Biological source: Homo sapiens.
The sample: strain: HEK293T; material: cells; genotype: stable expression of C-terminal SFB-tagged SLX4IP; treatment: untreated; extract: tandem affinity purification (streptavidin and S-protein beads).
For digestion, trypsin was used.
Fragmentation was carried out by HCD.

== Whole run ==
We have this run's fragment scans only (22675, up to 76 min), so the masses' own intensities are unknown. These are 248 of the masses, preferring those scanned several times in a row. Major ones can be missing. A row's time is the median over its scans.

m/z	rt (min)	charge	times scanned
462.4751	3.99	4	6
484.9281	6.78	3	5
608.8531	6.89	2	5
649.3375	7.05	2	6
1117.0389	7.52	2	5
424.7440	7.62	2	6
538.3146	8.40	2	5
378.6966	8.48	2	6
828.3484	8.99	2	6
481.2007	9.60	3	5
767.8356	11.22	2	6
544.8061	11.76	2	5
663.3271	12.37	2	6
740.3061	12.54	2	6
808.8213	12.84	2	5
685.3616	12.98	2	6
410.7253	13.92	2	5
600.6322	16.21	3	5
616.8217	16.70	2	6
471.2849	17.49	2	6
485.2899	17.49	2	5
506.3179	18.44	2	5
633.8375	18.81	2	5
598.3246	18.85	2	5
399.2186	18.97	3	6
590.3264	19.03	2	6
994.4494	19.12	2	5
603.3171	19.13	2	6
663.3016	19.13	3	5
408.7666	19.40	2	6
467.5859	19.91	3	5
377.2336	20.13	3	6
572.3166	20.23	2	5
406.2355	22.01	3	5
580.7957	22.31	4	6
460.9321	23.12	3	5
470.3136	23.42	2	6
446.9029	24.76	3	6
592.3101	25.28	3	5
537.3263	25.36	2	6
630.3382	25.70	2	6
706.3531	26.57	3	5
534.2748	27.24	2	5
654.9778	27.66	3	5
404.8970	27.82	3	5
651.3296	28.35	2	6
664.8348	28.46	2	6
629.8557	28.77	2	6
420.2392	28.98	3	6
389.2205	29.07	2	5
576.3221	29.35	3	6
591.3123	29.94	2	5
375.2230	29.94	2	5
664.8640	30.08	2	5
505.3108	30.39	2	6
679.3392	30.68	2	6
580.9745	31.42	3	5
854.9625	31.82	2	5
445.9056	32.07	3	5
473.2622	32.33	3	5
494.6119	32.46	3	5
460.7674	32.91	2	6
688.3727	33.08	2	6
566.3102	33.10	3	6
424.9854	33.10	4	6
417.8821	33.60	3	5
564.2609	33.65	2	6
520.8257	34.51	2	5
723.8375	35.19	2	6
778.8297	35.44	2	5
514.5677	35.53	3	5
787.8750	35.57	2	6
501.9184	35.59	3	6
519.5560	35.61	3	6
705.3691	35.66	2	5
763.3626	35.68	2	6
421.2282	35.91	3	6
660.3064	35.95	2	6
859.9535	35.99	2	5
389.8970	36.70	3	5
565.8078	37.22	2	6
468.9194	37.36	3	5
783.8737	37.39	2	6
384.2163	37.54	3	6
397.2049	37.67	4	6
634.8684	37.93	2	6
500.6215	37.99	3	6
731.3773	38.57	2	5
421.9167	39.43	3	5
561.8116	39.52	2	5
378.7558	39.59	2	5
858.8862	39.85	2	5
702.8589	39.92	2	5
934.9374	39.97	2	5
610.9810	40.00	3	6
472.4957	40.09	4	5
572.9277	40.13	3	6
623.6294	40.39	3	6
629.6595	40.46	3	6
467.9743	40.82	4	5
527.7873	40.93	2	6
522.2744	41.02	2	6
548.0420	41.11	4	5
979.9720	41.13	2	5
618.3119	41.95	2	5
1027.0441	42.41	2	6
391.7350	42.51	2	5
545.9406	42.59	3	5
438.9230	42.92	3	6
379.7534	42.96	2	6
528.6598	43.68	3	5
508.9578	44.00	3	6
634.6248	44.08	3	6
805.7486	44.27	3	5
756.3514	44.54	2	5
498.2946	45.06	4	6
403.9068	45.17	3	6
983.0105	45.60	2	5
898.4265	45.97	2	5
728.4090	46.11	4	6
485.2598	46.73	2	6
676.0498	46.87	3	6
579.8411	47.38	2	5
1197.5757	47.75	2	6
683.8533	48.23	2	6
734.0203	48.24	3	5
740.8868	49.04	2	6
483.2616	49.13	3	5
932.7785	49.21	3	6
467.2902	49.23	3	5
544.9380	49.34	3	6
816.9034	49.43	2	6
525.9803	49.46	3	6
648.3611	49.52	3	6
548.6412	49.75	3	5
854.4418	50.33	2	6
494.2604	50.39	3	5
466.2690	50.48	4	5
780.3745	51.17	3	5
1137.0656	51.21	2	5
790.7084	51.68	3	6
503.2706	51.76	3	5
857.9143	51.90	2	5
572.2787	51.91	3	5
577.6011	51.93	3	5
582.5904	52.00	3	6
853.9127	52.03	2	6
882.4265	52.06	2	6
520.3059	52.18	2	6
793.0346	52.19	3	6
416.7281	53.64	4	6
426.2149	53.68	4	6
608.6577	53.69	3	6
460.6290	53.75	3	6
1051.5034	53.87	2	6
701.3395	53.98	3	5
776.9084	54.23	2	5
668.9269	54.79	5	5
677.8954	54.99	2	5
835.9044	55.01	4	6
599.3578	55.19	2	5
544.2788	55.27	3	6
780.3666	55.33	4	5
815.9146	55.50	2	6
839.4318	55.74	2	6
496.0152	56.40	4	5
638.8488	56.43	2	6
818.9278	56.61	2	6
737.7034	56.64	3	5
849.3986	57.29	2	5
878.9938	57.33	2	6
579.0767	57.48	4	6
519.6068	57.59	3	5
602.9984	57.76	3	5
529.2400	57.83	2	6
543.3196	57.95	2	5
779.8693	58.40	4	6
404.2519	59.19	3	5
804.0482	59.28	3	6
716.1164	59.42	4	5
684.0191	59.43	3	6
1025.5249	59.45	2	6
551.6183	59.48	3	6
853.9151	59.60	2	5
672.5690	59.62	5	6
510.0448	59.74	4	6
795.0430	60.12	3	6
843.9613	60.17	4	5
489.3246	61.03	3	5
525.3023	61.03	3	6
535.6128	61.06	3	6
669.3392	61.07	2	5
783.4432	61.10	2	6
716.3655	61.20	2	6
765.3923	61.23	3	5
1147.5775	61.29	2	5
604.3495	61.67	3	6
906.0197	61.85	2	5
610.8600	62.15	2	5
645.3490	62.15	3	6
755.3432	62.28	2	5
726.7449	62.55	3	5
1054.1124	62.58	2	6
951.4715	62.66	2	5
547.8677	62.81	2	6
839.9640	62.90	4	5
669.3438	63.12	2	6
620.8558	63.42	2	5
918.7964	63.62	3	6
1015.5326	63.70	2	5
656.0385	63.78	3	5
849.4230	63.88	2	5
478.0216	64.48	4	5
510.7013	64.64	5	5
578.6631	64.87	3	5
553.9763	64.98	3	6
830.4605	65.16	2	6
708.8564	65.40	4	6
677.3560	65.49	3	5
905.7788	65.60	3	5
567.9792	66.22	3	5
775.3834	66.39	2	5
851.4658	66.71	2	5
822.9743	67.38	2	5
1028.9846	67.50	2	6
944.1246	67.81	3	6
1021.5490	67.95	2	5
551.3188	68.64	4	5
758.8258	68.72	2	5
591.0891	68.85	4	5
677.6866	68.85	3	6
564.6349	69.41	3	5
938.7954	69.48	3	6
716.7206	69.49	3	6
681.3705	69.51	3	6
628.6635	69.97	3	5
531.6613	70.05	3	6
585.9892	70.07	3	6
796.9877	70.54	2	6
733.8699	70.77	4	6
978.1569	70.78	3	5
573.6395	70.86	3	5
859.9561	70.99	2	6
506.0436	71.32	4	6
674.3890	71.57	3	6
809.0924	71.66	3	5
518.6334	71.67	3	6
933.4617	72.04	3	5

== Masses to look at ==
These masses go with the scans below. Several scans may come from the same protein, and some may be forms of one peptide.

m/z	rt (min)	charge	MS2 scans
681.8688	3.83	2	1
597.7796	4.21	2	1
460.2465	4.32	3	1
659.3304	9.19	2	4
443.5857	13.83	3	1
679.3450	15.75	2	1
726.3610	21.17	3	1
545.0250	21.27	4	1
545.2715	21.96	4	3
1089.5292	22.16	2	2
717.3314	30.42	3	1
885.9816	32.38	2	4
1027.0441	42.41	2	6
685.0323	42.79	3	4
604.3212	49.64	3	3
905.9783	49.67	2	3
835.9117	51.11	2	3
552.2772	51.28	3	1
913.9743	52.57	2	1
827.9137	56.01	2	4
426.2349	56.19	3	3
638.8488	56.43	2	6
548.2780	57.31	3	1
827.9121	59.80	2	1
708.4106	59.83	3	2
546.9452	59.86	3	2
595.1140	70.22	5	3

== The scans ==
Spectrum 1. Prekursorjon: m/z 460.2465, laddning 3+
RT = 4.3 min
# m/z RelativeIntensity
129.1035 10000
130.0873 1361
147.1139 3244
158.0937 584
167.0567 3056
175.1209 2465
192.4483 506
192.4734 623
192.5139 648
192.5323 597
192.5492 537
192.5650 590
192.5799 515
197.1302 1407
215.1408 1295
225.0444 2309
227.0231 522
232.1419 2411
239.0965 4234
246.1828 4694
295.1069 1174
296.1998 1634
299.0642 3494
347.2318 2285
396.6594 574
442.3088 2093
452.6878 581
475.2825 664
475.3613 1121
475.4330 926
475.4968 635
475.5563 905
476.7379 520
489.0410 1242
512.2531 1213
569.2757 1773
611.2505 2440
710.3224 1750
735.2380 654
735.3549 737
Fragment matches:
175.1209: y1 +R
232.1419: y2 +G
611.2505: y5 +TM(diox)D
710.3224: y6 +V
476.7379: y9 2+ +GGK
512.2531: y10 2+ +A
569.2757: y11 2+ +N
158.0937: y1-NH3
Best candidate: IKNAGGKVTM(diox)DGR
Confidence: 90%

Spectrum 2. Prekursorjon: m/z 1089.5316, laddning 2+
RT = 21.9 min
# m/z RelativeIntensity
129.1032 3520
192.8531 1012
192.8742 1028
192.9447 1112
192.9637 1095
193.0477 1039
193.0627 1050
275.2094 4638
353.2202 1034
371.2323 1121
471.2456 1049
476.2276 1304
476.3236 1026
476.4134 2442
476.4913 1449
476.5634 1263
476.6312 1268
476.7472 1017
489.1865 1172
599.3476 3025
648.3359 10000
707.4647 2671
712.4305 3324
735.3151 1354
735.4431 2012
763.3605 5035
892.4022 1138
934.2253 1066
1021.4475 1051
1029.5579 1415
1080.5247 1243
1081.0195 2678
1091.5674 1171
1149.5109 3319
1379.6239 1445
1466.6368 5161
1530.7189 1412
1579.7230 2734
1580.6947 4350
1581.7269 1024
Fragment matches:
275.2094: y2 +KK
648.3359: y6
763.3605: y7 +N(deam)
892.4022: y8 +E
1021.4475: y9 +E
1149.5109: y11 +GA
1466.6368: y14 +STE
1579.7230: y15 +L
371.2323: b3 +KLE
599.3476: b5 +EV
712.4305: b6 +L
1029.5579: b9 +STE
1530.7189: b14
129.1032: y1-H2O
353.2202: b3-H2O
1080.5247: precursor-H2O 2+
1081.0195: precursor-NH3 2+
471.2456: internal-LEEV
Best candidate: KLEEVLSTEGAEEN(deam)GNSDKK
Confidence: 90%

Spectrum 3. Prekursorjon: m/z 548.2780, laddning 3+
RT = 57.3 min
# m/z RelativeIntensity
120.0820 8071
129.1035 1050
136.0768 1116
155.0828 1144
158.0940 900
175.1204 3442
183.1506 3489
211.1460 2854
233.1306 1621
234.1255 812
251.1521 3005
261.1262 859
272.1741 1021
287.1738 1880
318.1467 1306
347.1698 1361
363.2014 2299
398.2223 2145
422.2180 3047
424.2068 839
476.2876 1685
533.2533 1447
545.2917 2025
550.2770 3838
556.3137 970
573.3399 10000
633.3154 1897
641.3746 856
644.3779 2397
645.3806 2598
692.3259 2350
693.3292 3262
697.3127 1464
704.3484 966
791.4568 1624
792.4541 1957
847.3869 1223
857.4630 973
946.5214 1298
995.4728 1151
Fragment matches:
175.1204: y1 +R
422.2180: y3 +GW(kyn)
550.2770: y4 +Q
697.3127: y5 +M(ox)
211.1460: b2 +LP
641.3746: b6
158.0940: y1-NH3
533.2533: y4-NH3
633.3154: y5-CH4SO
704.3484: y6-CH4SO
995.4728: y9-CH4SO
857.4630: b8-H2O
183.1506: a2
318.1467: internal-PYG
120.0820: immonium F
136.0768: immonium Y
Best candidate: LPLPYGFSAM(ox)QGW(kyn)R
Confidence: 40%

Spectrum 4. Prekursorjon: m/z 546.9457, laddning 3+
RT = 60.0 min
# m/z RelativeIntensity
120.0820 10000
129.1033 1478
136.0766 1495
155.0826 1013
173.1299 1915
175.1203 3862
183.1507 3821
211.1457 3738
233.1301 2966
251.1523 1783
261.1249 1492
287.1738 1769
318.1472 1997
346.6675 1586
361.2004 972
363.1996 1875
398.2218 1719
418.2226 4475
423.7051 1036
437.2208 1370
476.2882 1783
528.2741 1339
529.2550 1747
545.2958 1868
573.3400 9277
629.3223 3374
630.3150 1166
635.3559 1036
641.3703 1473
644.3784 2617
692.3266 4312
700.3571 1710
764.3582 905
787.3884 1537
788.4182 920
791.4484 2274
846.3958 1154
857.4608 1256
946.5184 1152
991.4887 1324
Fragment matches:
175.1203: y1 +R
361.2004: y2 +W
418.2226: y3 +G
764.3582: y6 +AM(ox)Q
211.1457: b2 +LP
641.3703: b6
946.5184: b9 +FSA
528.2741: y4-H2O
529.2550: y4-NH3
629.3223: y5-CH4SO
700.3571: y6-CH4SO
787.3884: y7-CH4SO
991.4887: y9-CH4SO
857.4608: b8-H2O
183.1507: a2
318.1472: internal-PYG
120.0820: immonium F
136.0766: immonium Y
Best candidate: LPLPYGFSAM(ox)QGWR
Confidence: 99%

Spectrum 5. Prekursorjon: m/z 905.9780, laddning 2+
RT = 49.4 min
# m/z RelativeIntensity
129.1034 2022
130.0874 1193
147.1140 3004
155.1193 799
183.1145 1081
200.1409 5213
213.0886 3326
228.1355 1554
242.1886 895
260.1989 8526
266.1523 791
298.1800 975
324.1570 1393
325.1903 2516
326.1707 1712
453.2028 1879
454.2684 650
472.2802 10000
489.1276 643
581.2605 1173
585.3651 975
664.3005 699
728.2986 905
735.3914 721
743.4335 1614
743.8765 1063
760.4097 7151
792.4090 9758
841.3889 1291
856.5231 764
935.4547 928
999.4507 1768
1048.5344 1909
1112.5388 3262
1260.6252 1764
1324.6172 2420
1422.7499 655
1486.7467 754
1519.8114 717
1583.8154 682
Fragment matches:
147.1140: y1 +K
260.1989: y2 +I
472.2802: y4 +PD
585.3651: y5 +L
743.4335: y7 +SA
856.5231: y8 +I
1486.7467: y13
743.8765: y13 2+
1583.8154: y14 +P
792.4090: y14 2+
228.1355: b2 +NL
325.1903: b3 +P
129.1034: y1-H2O
130.0874: y1-NH3
242.1886: y2-H2O
454.2684: y4-H2O
1422.7499: y13-CH4SO
1519.8114: y14-CH4SO
760.4097: y14-CH4SO 2+
200.1409: a2
213.0886: internal-PD
324.1570: internal-PPE
326.1707: internal-LPD
453.2028: internal-PPEE
581.2605: internal-PPEEQ
728.2986: internal-PPEEQM(ox)
Best candidate: NLPPEEQM(ox)ISALPDIK
Confidence: 99%

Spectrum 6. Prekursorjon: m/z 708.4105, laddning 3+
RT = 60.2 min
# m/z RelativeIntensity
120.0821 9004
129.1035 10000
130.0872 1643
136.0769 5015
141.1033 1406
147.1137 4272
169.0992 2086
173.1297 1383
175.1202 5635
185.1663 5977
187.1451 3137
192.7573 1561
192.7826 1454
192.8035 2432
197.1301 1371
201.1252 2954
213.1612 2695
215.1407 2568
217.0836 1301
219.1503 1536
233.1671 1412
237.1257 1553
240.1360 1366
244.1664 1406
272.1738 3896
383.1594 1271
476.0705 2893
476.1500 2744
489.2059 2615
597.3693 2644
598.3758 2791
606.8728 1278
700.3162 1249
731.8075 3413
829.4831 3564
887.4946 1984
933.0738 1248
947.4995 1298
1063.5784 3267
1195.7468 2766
Fragment matches: none made
Best candidate: unknown

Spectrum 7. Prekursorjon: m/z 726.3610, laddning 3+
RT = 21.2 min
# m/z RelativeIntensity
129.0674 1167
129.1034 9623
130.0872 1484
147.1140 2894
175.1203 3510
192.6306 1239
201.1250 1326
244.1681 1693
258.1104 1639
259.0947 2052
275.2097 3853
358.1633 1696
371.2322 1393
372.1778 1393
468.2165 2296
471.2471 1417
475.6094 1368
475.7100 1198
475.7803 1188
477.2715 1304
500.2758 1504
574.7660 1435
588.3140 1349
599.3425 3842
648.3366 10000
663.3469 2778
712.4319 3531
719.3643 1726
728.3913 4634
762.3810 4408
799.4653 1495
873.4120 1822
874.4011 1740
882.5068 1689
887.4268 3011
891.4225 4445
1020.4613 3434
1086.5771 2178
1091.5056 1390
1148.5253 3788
Compared with scan 2, this peptide measures about 0.99 Da lighter. Shared peaks include that scan's b3, b5, b6, y2 and y6. Shifted by that mass: scan 2's y7 to 762.3810, y8 to 891.4225, y9 to 1020.4613, y11 to 1148.5253.
Fragment matches:
147.1140: y1 +K
275.2097: y2 +K
477.2715: y4 +SD
648.3366: y6 +GN
762.3810: y7 +N
891.4225: y8 +E
1020.4613: y9 +E
1091.5056: y10 +A
1148.5253: y11 +G
574.7660: y11 2+
371.2322: b3 +KLE
500.2758: b4 +E
599.3425: b5 +V
712.4319: b6 +L
799.4653: b7 +S
1086.5771: b10 +TEG
129.1034: y1-H2O
130.0872: y1-NH3
873.4120: y8-H2O
874.4011: y8-NH3
882.5068: b8-H2O
129.0674: internal-GA
201.1250: internal-LS
258.1104: internal-EGA
259.0947: internal-EE
358.1633: internal-EEV
372.1778: internal-LEE
471.2471: internal-LEEV
Best candidate: KLEEVLSTEGAEENGNSDKK
Confidence: 99%

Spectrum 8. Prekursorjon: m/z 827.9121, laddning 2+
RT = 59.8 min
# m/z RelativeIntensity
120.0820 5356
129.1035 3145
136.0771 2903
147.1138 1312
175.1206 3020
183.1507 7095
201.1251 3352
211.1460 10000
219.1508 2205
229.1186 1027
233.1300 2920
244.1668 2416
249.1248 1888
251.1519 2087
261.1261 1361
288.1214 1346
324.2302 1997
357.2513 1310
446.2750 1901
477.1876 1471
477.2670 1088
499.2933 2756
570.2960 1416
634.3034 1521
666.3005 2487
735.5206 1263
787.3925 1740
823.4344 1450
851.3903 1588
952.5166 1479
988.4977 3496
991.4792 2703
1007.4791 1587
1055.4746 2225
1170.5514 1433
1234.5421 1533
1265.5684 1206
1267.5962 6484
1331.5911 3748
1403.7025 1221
Fragment matches:
175.1206: y1 +R
1234.5421: y10
1331.5911: y11 +P
666.3005: y11 2+
211.1460: b2 +LP
324.2302: b3 +L
183.1507: a2
120.0820: immonium F
136.0771: immonium Y
Best candidate: LPLPYGFSAM(diox)QGWR
Confidence: 25%
Next best: LPLPYGFSAMQGW(diox)R, probability 10%

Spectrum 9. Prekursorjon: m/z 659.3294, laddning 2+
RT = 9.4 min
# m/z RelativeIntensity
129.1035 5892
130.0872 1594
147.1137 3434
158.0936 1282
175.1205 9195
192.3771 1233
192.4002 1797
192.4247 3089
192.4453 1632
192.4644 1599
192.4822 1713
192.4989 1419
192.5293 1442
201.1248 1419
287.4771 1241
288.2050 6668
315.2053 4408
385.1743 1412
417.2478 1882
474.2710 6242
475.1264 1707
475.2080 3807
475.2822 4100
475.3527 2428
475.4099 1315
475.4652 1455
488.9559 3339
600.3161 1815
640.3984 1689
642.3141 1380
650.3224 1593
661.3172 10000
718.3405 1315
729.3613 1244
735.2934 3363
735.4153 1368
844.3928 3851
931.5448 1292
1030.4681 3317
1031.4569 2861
Fragment matches:
175.1205: y1 +R
288.2050: y2 +L
417.2478: y3 +E
474.2710: y4 +G
718.3405: y6 +EN(deam)
201.1248: b2 +IS
600.3161: b5 +QRD
729.3613: b6 +E
844.3928: b7 +N(deam)
158.0936: y1-NH3
650.3224: precursor-H2O 2+
Best candidate: ISQRDEN(deam)GELR
Confidence: 99%

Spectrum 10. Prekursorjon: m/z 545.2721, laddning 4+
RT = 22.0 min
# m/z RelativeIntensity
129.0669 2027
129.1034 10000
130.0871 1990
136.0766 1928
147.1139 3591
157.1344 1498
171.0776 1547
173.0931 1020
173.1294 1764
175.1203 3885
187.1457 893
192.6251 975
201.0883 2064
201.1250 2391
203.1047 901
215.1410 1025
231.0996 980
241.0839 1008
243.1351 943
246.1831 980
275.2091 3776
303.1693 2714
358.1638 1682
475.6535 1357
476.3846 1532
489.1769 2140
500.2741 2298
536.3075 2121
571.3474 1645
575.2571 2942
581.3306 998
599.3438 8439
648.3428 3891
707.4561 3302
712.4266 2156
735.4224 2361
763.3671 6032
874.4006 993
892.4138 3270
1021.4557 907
The same neutral mass as scan 2, in a different charge state and at about the same time. The peaks in common include scan 2's b5, b6, y2, y6, y7, y8 and y9.
Fragment matches:
147.1139: y1 +K
275.2091: y2 +K
648.3428: y6
763.3671: y7 +N(deam)
892.4138: y8 +E
1021.4557: y9 +E
575.2571: y11 2+ +GA
500.2741: b4
599.3438: b5 +V
712.4266: b6 +L
129.1034: y1-H2O
130.0871: y1-NH3
874.4006: y8-H2O
581.3306: b5-H2O
571.3474: a5
129.0669: internal-GA
173.0931: internal-AE-CO
173.1294: internal-LS-CO
201.0883: internal-AE
201.1250: internal-LS
203.1047: internal-TE-CO
215.1410: internal-LE-CO
231.0996: internal-TE
243.1351: internal-LE
358.1638: internal-EEV
Best candidate: KLEEVLSTEGAEEN(deam)GNSDKK
Confidence: 98%

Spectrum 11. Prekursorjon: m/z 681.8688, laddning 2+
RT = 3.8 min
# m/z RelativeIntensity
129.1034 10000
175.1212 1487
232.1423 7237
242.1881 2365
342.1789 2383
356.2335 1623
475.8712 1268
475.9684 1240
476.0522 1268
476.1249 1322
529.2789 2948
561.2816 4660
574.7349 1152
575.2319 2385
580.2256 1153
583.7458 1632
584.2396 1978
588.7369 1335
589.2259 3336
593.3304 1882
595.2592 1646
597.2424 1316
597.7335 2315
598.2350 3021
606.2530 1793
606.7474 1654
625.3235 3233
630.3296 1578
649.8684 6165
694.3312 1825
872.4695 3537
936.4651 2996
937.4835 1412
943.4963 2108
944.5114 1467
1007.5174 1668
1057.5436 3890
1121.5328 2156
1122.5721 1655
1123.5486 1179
Against scan 1, the neutral mass is about 15.99 Da lighter. The peaks in common include scan 1's y1 and y2. Moved by the same mass, divided by the ion's charge: scan 1's y5 to 595.2592, y6 to 694.3312, y11 2+ to 561.2816.
Fragment matches:
175.1212: y1 +R
232.1423: y2 +G
595.2592: y5 +TM(ox)D
694.3312: y6 +V
936.4651: y9 +GGK
1007.5174: y10 +A
1121.5328: y11 +N
561.2816: y11 2+
625.3235: y12 2+ +K
242.1881: b2 +IK
356.2335: b3 +N
630.3296: y6-CH4SO
872.4695: y9-CH4SO
1057.5436: y11-CH4SO
529.2789: y11-CH4SO 2+
593.3304: y12-CH4SO 2+
649.8684: precursor-CH4SO 2+
Best candidate: IKNAGGKVTM(ox)DGR
Confidence: 99%

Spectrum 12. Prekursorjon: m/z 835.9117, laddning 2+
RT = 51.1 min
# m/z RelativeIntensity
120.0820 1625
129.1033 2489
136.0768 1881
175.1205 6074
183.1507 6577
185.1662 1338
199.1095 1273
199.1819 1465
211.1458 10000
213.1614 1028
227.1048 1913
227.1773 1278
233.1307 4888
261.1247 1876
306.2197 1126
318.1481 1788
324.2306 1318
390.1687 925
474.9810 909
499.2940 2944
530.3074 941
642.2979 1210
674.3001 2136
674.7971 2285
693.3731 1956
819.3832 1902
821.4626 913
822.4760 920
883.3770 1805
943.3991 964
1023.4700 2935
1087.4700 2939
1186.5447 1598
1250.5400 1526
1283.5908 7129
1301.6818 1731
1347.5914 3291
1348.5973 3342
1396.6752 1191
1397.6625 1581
Fragment matches:
175.1205: y1 +R
883.3770: y7
1087.4700: y9 +GF
1250.5400: y10 +Y
1347.5914: y11 +P
674.3001: y11 2+
211.1458: b2 +LP
324.2306: b3 +L
819.3832: y7-CH4SO
1023.4700: y9-CH4SO
1186.5447: y10-CH4SO
1283.5908: y11-CH4SO
642.2979: y11-CH4SO 2+
1396.6752: y12-CH4SO
306.2197: b3-H2O
183.1507: a2
233.1307: internal-PY-CO
261.1247: internal-PY
318.1481: internal-PYG
120.0820: immonium F
136.0768: immonium Y
674.7971: y11 2+ isotope
1348.5973: y11 isotope
Best candidate: LPLPYGFSAM(ox)QGW(diox)R
Confidence: 35%

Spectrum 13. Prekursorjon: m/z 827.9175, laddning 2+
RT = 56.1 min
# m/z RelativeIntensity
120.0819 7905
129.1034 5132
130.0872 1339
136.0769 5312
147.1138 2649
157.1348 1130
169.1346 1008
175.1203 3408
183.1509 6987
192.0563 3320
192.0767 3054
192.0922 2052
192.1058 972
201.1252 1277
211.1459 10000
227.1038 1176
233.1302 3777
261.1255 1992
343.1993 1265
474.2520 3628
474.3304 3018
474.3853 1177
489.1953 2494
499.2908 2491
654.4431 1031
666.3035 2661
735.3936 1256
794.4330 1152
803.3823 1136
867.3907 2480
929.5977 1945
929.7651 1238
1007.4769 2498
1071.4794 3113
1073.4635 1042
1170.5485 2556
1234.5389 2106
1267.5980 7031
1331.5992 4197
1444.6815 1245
Fragment matches:
175.1203: y1 +R
867.3907: y7
1071.4794: y9 +GF
1234.5389: y10 +Y
1331.5992: y11 +P
666.3035: y11 2+
1444.6815: y12 +L
211.1459: b2 +LP
803.3823: y7-CH4SO
1007.4769: y9-CH4SO
1170.5485: y10-CH4SO
1267.5980: y11-CH4SO
183.1509: a2
233.1302: internal-PY-CO
261.1255: internal-PY
120.0819: immonium F
136.0769: immonium Y
Best candidate: LPLPYGFSAM(ox)QGW(ox)R
Confidence: 35%

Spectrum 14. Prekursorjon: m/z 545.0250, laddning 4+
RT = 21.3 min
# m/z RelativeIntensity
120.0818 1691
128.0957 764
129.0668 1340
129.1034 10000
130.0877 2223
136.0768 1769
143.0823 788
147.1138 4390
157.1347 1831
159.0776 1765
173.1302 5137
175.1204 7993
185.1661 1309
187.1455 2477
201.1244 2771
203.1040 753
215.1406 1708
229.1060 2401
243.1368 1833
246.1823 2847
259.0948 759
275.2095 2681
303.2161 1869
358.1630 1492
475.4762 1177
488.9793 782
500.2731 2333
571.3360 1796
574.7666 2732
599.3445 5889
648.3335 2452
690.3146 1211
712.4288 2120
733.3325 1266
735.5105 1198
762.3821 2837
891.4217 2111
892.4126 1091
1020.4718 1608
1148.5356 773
The same neutral mass as scan 7, in a different charge state and at about the same time. Recurring here: that scan's y1, y2, y6, y7, y8, y9, y11 and y11 2+.
Fragment matches:
147.1138: y1 +K
275.2095: y2 +K
648.3335: y6
762.3821: y7 +N
891.4217: y8 +E
1020.4718: y9 +E
1148.5356: y11 +GA
574.7666: y11 2+
733.3325: y14 2+ +STE
500.2731: b4
599.3445: b5 +V
712.4288: b6 +L
129.1034: y1-H2O
130.0877: y1-NH3
358.1630: internal-EEV
Best candidate: KLEEVLSTEGAEENGNSDKK
Confidence: 99%

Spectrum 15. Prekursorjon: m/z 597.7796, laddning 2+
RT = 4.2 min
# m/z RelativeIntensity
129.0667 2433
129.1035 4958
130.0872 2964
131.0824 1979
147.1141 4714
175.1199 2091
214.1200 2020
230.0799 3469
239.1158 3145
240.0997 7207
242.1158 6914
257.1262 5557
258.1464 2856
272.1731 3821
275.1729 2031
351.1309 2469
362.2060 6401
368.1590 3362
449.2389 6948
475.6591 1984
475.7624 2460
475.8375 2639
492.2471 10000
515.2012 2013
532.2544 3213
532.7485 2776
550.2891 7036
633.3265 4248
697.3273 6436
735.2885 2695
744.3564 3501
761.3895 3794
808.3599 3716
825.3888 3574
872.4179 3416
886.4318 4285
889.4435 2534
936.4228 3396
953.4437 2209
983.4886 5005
Fragment matches:
147.1141: y1 +K
275.1729: y2 +Q
362.2060: y3 +S
449.2389: y4 +S
550.2891: y5 +T
697.3273: y6 +M(ox)
825.3888: y7 +Q
953.4437: y8 +Q
242.1158: b2 +(ac)-AQ
129.1035: y1-H2O
130.0872: y1-NH3
258.1464: y2-NH3
633.3265: y6-CH4SO
761.3895: y7-CH4SO
808.3599: y7-NH3
889.4435: y8-CH4SO
936.4228: y8-NH3
532.2544: y9-H2O 2+
214.1200: a2
257.1262: internal-QQ
Best candidate: (ac)-AQQQM(ox)TSSQK
Confidence: 99%

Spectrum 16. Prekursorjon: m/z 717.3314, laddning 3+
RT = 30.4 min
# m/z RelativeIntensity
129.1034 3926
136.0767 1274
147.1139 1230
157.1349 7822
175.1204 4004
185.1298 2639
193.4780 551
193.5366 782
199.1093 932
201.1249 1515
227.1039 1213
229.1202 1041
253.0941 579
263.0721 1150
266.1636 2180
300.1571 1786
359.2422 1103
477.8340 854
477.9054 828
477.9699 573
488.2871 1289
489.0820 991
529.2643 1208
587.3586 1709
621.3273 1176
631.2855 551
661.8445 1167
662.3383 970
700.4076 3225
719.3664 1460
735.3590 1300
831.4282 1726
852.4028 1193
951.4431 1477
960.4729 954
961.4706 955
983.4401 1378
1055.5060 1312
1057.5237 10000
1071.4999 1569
Fragment matches: none made
Best candidate: none found

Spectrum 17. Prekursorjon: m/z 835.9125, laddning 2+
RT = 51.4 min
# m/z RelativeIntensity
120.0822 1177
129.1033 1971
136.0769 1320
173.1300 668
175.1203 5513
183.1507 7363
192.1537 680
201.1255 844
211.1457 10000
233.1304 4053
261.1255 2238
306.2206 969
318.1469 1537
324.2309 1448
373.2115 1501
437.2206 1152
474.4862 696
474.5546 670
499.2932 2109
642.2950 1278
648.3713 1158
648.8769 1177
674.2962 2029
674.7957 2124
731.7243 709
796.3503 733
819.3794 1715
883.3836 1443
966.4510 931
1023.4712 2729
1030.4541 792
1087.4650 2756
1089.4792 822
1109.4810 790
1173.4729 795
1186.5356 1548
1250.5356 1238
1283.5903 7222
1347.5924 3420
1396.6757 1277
Relative to scan 4, this peptide measures about 32.00 Da heavier. The peaks in common include that scan's b2 and y1. Moved by the same mass: scan 4's y6 to 796.3503.
Fragment matches:
175.1203: y1 +R
796.3503: y6
883.3836: y7 +S
1030.4541: y8 +F
1087.4650: y9 +G
1250.5356: y10 +Y
1347.5924: y11 +P
674.2962: y11 2+
211.1457: b2 +LP
324.2309: b3 +L
819.3794: y7-CH4SO
966.4510: y8-CH4SO
1023.4712: y9-CH4SO
1186.5356: y10-CH4SO
1283.5903: y11-CH4SO
642.2950: y11-CH4SO 2+
1396.6757: y12-CH4SO
306.2206: b3-H2O
183.1507: a2
233.1304: internal-PY-CO
261.1255: internal-PY
318.1469: internal-PYG
120.0822: immonium F
136.0769: immonium Y
674.7957: y11 2+ isotope
Best candidate: LPLPYGFSAM(ox)QGW(diox)R
Confidence: 85%

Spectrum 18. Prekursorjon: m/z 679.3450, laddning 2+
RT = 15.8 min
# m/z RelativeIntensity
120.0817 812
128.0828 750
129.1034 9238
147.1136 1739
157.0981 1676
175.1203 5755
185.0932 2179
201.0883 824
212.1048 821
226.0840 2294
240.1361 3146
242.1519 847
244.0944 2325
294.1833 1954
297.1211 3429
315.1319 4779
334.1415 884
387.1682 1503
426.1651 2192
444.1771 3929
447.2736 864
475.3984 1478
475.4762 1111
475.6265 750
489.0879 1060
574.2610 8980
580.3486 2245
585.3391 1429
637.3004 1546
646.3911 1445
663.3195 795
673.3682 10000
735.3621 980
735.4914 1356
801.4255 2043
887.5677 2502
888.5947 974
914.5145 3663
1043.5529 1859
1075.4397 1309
Fragment matches:
175.1203: y1 +R
447.2736: y4 +SGK
673.3682: y6 +PE
801.4255: y7 +Q
914.5145: y8 +L
1043.5529: y9 +E
244.0944: b2 +(fo)-NT
315.1319: b3 +A
444.1771: b4 +E
226.0840: b2-H2O
297.1211: b3-H2O
426.1651: b4-H2O
201.0883: internal-AE
242.1519: internal-LQ
Best candidate: (fo)-NTAELQPESGKR
Confidence: 85%

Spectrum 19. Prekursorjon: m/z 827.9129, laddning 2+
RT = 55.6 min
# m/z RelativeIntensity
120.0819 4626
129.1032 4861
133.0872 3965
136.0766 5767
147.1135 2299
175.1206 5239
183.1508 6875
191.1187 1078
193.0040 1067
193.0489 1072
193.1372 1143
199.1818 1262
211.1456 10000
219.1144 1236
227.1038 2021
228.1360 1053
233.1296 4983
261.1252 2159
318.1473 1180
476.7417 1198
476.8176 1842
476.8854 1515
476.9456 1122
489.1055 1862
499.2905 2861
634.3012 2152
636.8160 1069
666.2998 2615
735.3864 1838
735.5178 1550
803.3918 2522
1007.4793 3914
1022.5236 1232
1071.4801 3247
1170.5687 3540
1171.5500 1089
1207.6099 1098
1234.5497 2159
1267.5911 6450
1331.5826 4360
Fragment matches:
175.1206: y1 +R
1071.4801: y9
1234.5497: y10 +Y
1331.5826: y11 +P
666.2998: y11 2+
211.1456: b2 +LP
193.1372: b2-H2O
183.1508: a2
233.1296: internal-PY-CO
261.1252: internal-PY
318.1473: internal-PYG
120.0819: immonium F
136.0766: immonium Y
Best candidate: LPLPYGFSAM(diox)QGWR
Confidence: 30%
Next best: LPLPYGFSAMQGW(diox)R, probability 10%

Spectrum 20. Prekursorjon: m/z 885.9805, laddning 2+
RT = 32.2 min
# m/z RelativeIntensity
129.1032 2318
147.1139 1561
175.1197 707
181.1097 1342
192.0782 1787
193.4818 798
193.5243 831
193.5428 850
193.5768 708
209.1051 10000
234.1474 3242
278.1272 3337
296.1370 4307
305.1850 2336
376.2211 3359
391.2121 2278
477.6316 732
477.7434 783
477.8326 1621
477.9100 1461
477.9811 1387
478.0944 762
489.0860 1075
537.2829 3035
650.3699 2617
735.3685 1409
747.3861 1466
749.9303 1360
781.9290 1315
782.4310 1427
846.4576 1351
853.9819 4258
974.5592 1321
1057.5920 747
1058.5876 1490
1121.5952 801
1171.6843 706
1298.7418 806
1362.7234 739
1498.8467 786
Fragment matches:
147.1139: y1 +K
234.1474: y2 +S
305.1850: y3 +A
376.2211: y4 +A
747.3861: y7 +EEI
846.4576: y8 +V
974.5592: y9 +K
1121.5952: y10 +M(ox)
1362.7234: y12 +QI
781.9290: y14 2+ +SI
209.1051: b2 +AH
296.1370: b3 +S
537.2829: b5 +IQ
650.3699: b6 +I
129.1032: y1-H2O
1057.5920: y10-CH4SO
1298.7418: y12-CH4SO
749.9303: y14-CH4SO 2+
278.1272: b3-H2O
391.2121: b4-H2O
181.1097: a2
853.9819: precursor-CH4SO 2+
782.4310: y14 2+ isotope
Best candidate: AHSIQIM(ox)KVEEIAASK
Confidence: 99%

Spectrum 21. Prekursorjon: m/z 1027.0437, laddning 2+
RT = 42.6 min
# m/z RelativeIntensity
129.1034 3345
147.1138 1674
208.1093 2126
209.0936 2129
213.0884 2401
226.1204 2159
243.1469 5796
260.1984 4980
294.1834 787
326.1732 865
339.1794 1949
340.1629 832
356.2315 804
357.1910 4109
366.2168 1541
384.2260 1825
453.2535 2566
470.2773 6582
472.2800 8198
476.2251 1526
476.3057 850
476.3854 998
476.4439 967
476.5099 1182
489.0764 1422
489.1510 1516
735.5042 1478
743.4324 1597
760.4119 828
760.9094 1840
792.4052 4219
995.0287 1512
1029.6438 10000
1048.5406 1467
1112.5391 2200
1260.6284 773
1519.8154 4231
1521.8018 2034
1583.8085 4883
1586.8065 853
Relative to scan 5, the neutral mass is about 242.13 Da heavier. Shared peaks include scan 5's y1, y2, y4, y7, y14 and y14 2+. Moved by the same mass: scan 5's b2 to 470.2773 (b4 here).
Fragment matches:
147.1138: y1 +K
260.1984: y2 +I
472.2800: y4 +PD
743.4324: y7 +SAL
1583.8085: y14
792.4052: y14 2+
243.1469: b2 +NK
357.1910: b3 +N
470.2773: b4 +L
129.1034: y1-H2O
1519.8154: y14-CH4SO
760.4119: y14-CH4SO 2+
226.1204: b2-NH3
339.1794: b3-H2O
340.1629: b3-NH3
453.2535: b4-NH3
213.0884: internal-PD
326.1732: internal-LPD
356.2315: internal-KNL
Best candidate: NKNLPPEEQM(ox)ISALPDIK
Confidence: 90%

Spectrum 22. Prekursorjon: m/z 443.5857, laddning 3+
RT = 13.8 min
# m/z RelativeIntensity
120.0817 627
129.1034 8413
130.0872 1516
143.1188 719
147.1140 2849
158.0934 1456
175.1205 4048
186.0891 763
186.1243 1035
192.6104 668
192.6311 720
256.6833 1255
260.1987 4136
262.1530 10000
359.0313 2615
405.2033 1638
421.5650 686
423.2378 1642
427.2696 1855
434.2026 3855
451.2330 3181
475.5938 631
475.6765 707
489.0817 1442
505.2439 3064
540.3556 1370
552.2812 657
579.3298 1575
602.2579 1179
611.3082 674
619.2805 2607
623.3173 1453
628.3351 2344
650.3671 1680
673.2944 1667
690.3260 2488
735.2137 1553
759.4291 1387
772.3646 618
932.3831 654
Fragment matches:
175.1205: y1 +R
262.1530: y2 +S
434.2026: y4 +GD
505.2439: y5 +A
619.2805: y6 +N
690.3260: y7 +A
186.1243: b2 +GK
427.2696: b4 +QL
540.3556: b5 +I
158.0934: y1-NH3
602.2579: y6-NH3
673.2944: y7-NH3
772.3646: y8-NH3
186.0891: internal-AN
Best candidate: GKQLIVANAGDSR
Confidence: 98%

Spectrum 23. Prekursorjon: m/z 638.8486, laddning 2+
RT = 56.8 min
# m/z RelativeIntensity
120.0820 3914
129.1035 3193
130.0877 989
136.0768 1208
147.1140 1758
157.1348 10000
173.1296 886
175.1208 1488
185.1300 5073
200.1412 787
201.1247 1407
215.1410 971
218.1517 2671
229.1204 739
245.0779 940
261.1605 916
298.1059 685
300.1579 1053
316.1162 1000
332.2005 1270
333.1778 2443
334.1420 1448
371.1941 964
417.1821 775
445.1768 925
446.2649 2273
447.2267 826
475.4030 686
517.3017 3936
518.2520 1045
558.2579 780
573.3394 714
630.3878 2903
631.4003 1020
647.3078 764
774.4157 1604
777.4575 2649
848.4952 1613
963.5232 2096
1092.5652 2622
Fragment matches:
147.1140: y1 +K
218.1517: y2 +A
333.1778: y3 +D
446.2649: y4 +I
517.3017: y5 +A
630.3878: y6 +L
777.4575: y7 +F
848.4952: y8 +A
963.5232: y9 +D
1092.5652: y10 +E
185.1300: b2 +AL
647.3078: b6
129.1035: y1-H2O
130.0877: y1-NH3
200.1412: y2-H2O
201.1247: y2-NH3
157.1348: a2
229.1204: internal-ID
245.0779: internal-ED
261.1605: internal-FL
298.1059: internal-EDA-H2O
300.1579: internal-AID
316.1162: internal-EDA
332.2005: internal-AFL
334.1420: internal-DAF
371.1941: internal-AIDA
447.2267: internal-DAFL
120.0820: immonium F
Best candidate: ALEDAFLAIDAK
Confidence: 99%

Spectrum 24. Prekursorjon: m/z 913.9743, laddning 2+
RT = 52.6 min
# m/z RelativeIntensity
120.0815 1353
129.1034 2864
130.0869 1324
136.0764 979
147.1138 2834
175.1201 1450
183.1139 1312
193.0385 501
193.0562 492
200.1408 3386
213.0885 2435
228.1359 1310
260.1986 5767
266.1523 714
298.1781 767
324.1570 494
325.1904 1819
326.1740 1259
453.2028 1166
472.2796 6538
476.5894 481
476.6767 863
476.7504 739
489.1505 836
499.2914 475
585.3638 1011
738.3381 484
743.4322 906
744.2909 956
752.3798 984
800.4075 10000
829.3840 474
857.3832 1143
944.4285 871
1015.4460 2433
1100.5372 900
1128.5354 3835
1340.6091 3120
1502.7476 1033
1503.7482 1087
Fragment matches:
147.1138: y1 +K
260.1986: y2 +I
472.2796: y4 +PD
585.3638: y5 +L
743.4322: y7 +SA
1502.7476: y13
800.4075: y14 2+ +P
228.1359: b2 +NL
325.1904: b3 +P
129.1034: y1-H2O
130.0869: y1-NH3
200.1408: a2
213.0885: internal-PD
324.1570: internal-PPE
326.1740: internal-LPD
453.2028: internal-PPEE
744.2909: internal-PPEEQM(diox)
1503.7482: y13 isotope
Best candidate: NLPPEEQM(diox)ISALPDIK
Confidence: 40%

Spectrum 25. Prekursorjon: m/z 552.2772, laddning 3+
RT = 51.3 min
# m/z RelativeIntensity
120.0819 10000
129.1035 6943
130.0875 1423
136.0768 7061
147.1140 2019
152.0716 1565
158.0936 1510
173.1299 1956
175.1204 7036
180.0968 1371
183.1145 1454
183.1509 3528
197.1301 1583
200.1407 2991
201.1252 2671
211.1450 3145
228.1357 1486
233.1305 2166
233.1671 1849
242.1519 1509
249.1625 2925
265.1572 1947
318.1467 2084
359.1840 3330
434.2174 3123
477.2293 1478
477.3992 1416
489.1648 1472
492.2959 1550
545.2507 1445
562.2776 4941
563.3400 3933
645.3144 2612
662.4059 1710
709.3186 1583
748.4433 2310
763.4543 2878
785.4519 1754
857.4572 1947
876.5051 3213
Fragment matches:
175.1204: y1 +R
434.2174: y3 +GW(ox)
562.2776: y4 +Q
709.3186: y5 +M(ox)
211.1450: b2 +LP
158.0936: y1-NH3
359.1840: y2-H2O
545.2507: y4-NH3
645.3144: y5-CH4SO
857.4572: b8-H2O
183.1509: a2
318.1467: internal-PYG
120.0819: immonium F
136.0768: immonium Y
Best candidate: LPLPYGFSAM(ox)QGW(ox)R
Confidence: 40%

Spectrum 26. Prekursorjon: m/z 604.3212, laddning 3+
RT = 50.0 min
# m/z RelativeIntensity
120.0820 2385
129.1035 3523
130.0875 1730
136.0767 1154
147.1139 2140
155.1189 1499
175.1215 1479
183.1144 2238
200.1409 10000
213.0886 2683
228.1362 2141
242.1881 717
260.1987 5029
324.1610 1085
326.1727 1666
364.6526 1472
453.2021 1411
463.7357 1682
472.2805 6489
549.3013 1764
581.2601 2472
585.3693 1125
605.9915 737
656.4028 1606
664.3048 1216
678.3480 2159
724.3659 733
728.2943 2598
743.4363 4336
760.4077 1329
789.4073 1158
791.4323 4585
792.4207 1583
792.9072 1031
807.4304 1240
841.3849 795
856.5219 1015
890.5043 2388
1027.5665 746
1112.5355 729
The same neutral mass as scan 5, at another charge. Shared peaks include scan 5's b2, y1, y2, y4, y5, y7 and y8.
Fragment matches:
147.1139: y1 +K
260.1987: y2 +I
472.2805: y4 +PD
585.3693: y5 +L
656.4028: y6 +A
743.4363: y7 +S
856.5219: y8 +I
228.1362: b2 +NL
129.1035: y1-H2O
130.0875: y1-NH3
242.1881: y2-H2O
200.1409: a2
213.0886: internal-PD
324.1610: internal-PPE
326.1727: internal-LPD
453.2021: internal-PPEE
581.2601: internal-PPEEQ
728.2943: internal-PPEEQM(ox)
Best candidate: NLPPEEQM(ox)ISALPDIK
Confidence: 99%

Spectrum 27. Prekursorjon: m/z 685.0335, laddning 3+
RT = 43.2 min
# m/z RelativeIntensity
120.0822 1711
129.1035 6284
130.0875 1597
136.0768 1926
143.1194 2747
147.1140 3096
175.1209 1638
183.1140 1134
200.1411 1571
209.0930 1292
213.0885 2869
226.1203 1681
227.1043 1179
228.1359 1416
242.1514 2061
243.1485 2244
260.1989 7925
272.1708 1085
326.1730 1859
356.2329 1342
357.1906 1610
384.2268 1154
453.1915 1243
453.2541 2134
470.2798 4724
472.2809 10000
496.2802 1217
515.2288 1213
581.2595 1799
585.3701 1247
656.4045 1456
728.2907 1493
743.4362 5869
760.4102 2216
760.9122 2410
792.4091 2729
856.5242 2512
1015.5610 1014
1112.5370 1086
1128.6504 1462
The same neutral mass as scan 21, at another charge. Recurring here: scan 21's b2, b3, b4, y1, y2, y4, y7 and y14 2+.
Fragment matches:
147.1140: y1 +K
260.1989: y2 +I
472.2809: y4 +PD
585.3701: y5 +L
656.4045: y6 +A
743.4362: y7 +S
856.5242: y8 +I
792.4091: y14 2+
243.1485: b2 +NK
357.1906: b3 +N
470.2798: b4 +L
129.1035: y1-H2O
130.0875: y1-NH3
760.4102: y14-CH4SO 2+
226.1203: b2-NH3
453.2541: b4-NH3
200.1411: internal-NL-CO
209.0930: internal-PE-H2O
213.0885: internal-PD
227.1043: internal-PE
228.1359: internal-NL
326.1730: internal-LPD
356.2329: internal-KNL
581.2595: internal-PPEEQ
760.9122: y14-CH4SO 2+ isotope
Best candidate: NKNLPPEEQM(ox)ISALPDIK
Confidence: 99%

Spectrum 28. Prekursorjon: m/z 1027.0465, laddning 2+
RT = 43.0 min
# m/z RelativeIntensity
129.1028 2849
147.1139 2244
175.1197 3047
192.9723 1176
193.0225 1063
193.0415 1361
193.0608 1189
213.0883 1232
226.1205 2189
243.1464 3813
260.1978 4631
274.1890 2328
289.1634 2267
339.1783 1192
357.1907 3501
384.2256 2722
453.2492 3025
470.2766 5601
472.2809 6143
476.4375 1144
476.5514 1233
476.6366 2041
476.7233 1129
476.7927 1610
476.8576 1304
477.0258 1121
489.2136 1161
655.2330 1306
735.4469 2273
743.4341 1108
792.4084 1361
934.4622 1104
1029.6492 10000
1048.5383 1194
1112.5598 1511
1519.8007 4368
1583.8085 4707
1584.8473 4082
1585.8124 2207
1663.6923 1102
Same neutral mass as scan 27, in a different charge state and at about the same time. The peaks in common include scan 27's b2, b3, b4, y1, y2, y4, y7 and y14 2+.
Fragment matches:
147.1139: y1 +K
260.1978: y2 +I
472.2809: y4 +PD
743.4341: y7 +SAL
1583.8085: y14
792.4084: y14 2+
243.1464: b2 +NK
357.1907: b3 +N
470.2766: b4 +L
129.1028: y1-H2O
1519.8007: y14-CH4SO
226.1205: b2-NH3
339.1783: b3-H2O
453.2492: b4-NH3
213.0883: internal-PD
Best candidate: NKNLPPEEQM(ox)ISALPDIK
Confidence: 90%

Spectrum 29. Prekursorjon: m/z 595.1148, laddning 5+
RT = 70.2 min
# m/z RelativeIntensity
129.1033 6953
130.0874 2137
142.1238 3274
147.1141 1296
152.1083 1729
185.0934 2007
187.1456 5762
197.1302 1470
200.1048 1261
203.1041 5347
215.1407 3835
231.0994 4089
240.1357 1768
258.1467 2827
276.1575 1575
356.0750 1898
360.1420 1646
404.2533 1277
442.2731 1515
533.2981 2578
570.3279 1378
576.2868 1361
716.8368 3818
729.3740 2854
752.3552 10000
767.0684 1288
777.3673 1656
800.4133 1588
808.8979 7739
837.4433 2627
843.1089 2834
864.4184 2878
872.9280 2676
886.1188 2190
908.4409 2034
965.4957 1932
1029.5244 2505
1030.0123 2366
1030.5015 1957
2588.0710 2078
Fragment matches:
147.1141: y1 +K
276.1575: y2 +E
404.2533: y3 +K
533.2981: y4 +E
777.3673: y6 +ED
716.8368: y12 2+
752.3552: y13 2+ +A
808.8979: y14 2+ +I
872.9280: y15 2+ +Q
908.4409: y16 2+ +A
729.3740: y19 3+ +KEL
767.0684: y20 3+ +I
843.1089: y22 3+ +EV
886.1188: y23 3+ +E
215.1407: b2 +LT
129.1033: y1-H2O
130.0874: y1-NH3
258.1467: y2-H2O
864.4184: y15-NH3 2+
197.1302: b2-H2O
187.1456: a2
185.0934: internal-TT-H2O
200.1048: internal-AQ
203.1041: internal-TT
231.0994: internal-TE
360.1420: internal-TEE
Best candidate: LTTEEVIKELAQIAGRPTEDEDEKEK
Confidence: 99%

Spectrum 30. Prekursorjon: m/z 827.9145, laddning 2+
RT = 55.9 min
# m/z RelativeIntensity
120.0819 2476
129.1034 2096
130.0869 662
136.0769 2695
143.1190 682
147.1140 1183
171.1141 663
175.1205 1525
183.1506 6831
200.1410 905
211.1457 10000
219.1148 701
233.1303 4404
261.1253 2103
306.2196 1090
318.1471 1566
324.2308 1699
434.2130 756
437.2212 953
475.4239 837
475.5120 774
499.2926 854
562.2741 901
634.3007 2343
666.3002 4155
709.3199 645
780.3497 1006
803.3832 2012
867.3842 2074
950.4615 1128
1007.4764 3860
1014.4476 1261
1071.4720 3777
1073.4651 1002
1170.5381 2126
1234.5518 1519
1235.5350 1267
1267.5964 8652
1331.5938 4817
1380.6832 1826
Relative to scan 4, the neutral mass is about 16.00 Da heavier. The peaks in common include scan 4's b2 and y1. Shifted by that mass: that scan's y3 to 434.2130, y6 to 780.3497.
Fragment matches:
175.1205: y1 +R
434.2130: y3 +GW(ox)
562.2741: y4 +Q
709.3199: y5 +M(ox)
780.3497: y6 +A
867.3842: y7 +S
1014.4476: y8 +F
1071.4720: y9 +G
1234.5518: y10 +Y
1331.5938: y11 +P
666.3002: y11 2+
211.1457: b2 +LP
324.2308: b3 +L
803.3832: y7-CH4SO
950.4615: y8-CH4SO
1007.4764: y9-CH4SO
1170.5381: y10-CH4SO
1267.5964: y11-CH4SO
634.3007: y11-CH4SO 2+
1380.6832: y12-CH4SO
306.2196: b3-H2O
183.1506: a2
233.1303: internal-PY-CO
261.1253: internal-PY
318.1471: internal-PYG
120.0819: immonium F
136.0769: immonium Y
Best candidate: LPLPYGFSAM(ox)QGW(ox)R
Confidence: 75%

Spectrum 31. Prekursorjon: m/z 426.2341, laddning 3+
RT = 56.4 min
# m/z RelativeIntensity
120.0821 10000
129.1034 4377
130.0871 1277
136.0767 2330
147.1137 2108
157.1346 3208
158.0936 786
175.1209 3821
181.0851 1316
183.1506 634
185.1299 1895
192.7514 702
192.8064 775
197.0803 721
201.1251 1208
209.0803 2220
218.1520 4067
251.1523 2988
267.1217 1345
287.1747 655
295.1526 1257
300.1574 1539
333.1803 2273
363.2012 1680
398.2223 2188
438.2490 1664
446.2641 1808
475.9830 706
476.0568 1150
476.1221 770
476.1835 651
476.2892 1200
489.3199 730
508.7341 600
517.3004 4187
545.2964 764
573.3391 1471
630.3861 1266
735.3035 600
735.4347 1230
Same neutral mass as scan 23, at another charge and at about the same time. The peaks in common include scan 23's b2, y1, y2, y3, y4, y5 and y6.
Fragment matches:
147.1137: y1 +K
218.1520: y2 +A
333.1803: y3 +D
446.2641: y4 +I
517.3004: y5 +A
630.3861: y6 +L
185.1299: b2 +AL
129.1034: y1-H2O
130.0871: y1-NH3
201.1251: y2-NH3
157.1346: a2
300.1574: internal-AID
120.0821: immonium F
Best candidate: ALEDAFLAIDAK
Confidence: 99%

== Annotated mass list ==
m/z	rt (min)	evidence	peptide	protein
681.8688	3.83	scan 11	IKNAGGKVTM(ox)DGR	PPM1G
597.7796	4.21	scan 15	(ac)-AQQQM(ox)TSSQK	UBE2R2
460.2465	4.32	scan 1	IKNAGGKVTM(diox)DGR	PPM1G
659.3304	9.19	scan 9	ISQRDEN(deam)GELR	PPM1G
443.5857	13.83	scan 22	GKQLIVANAGDSR	PPM1G
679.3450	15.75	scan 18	(fo)-NTAELQPESGKR	PPM1G
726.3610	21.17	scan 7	KLEEVLSTEGAEENGNSDKK	PPM1G
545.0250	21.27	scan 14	KLEEVLSTEGAEENGNSDKK	PPM1G
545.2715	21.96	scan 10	KLEEVLSTEGAEEN(deam)GNSDKK	PPM1G
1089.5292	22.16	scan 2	KLEEVLSTEGAEEN(deam)GNSDKK	PPM1G
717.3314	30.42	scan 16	unknown	-
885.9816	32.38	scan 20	AHSIQIM(ox)KVEEIAASK	RPL18A
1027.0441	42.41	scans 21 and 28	NKNLPPEEQM(ox)ISALPDIK	PPM1G
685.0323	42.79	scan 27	NKNLPPEEQM(ox)ISALPDIK	PPM1G
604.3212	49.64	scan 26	NLPPEEQM(ox)ISALPDIK	PPM1G
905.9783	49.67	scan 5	NLPPEEQM(ox)ISALPDIK	PPM1G
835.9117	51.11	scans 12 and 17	LPLPYGFSAM(ox)QGW(diox)R	PPM1G
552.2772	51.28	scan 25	LPLPYGFSAM(ox)QGW(ox)R (only a guess)	PPM1G, if the peptide is right
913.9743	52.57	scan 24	NLPPEEQM(diox)ISALPDIK (only a guess)	PPM1G, if the peptide is right
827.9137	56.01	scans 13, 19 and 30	LPLPYGFSAM(ox)QGW(ox)R (uncertain)	PPM1G, if the peptide is right
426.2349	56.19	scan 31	ALEDAFLAIDAK	PPM1G
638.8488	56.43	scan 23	ALEDAFLAIDAK	PPM1G
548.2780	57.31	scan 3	LPLPYGFSAM(ox)QGW(kyn)R (only a guess)	PPM1G, if the peptide is right
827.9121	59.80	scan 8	LPLPYGFSAM(diox)QGWR (only a guess)	PPM1G, if the peptide is right
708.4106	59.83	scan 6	unknown	-
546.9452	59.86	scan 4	LPLPYGFSAM(ox)QGWR	PPM1G
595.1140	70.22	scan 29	LTTEEVIKELAQIAGRPTEDEDEKEK	PPM1G

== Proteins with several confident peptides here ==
- Scans 1, 2, 4, 5, 7, 9, 10, 11, 14, 17, 18, 21, 22, 23, 26, 27, 28, 29 and 31: 10 peptides of Protein phosphatase 1G (PPM1G, O15355). These scans cover residues 23-36, 93-130, 338-350, 377-389, 408-425, 460-470 and 509-540 of its 546 residues. Scans 3, 8, 12, 13, 19, 24, 25 and 30 may belong here too.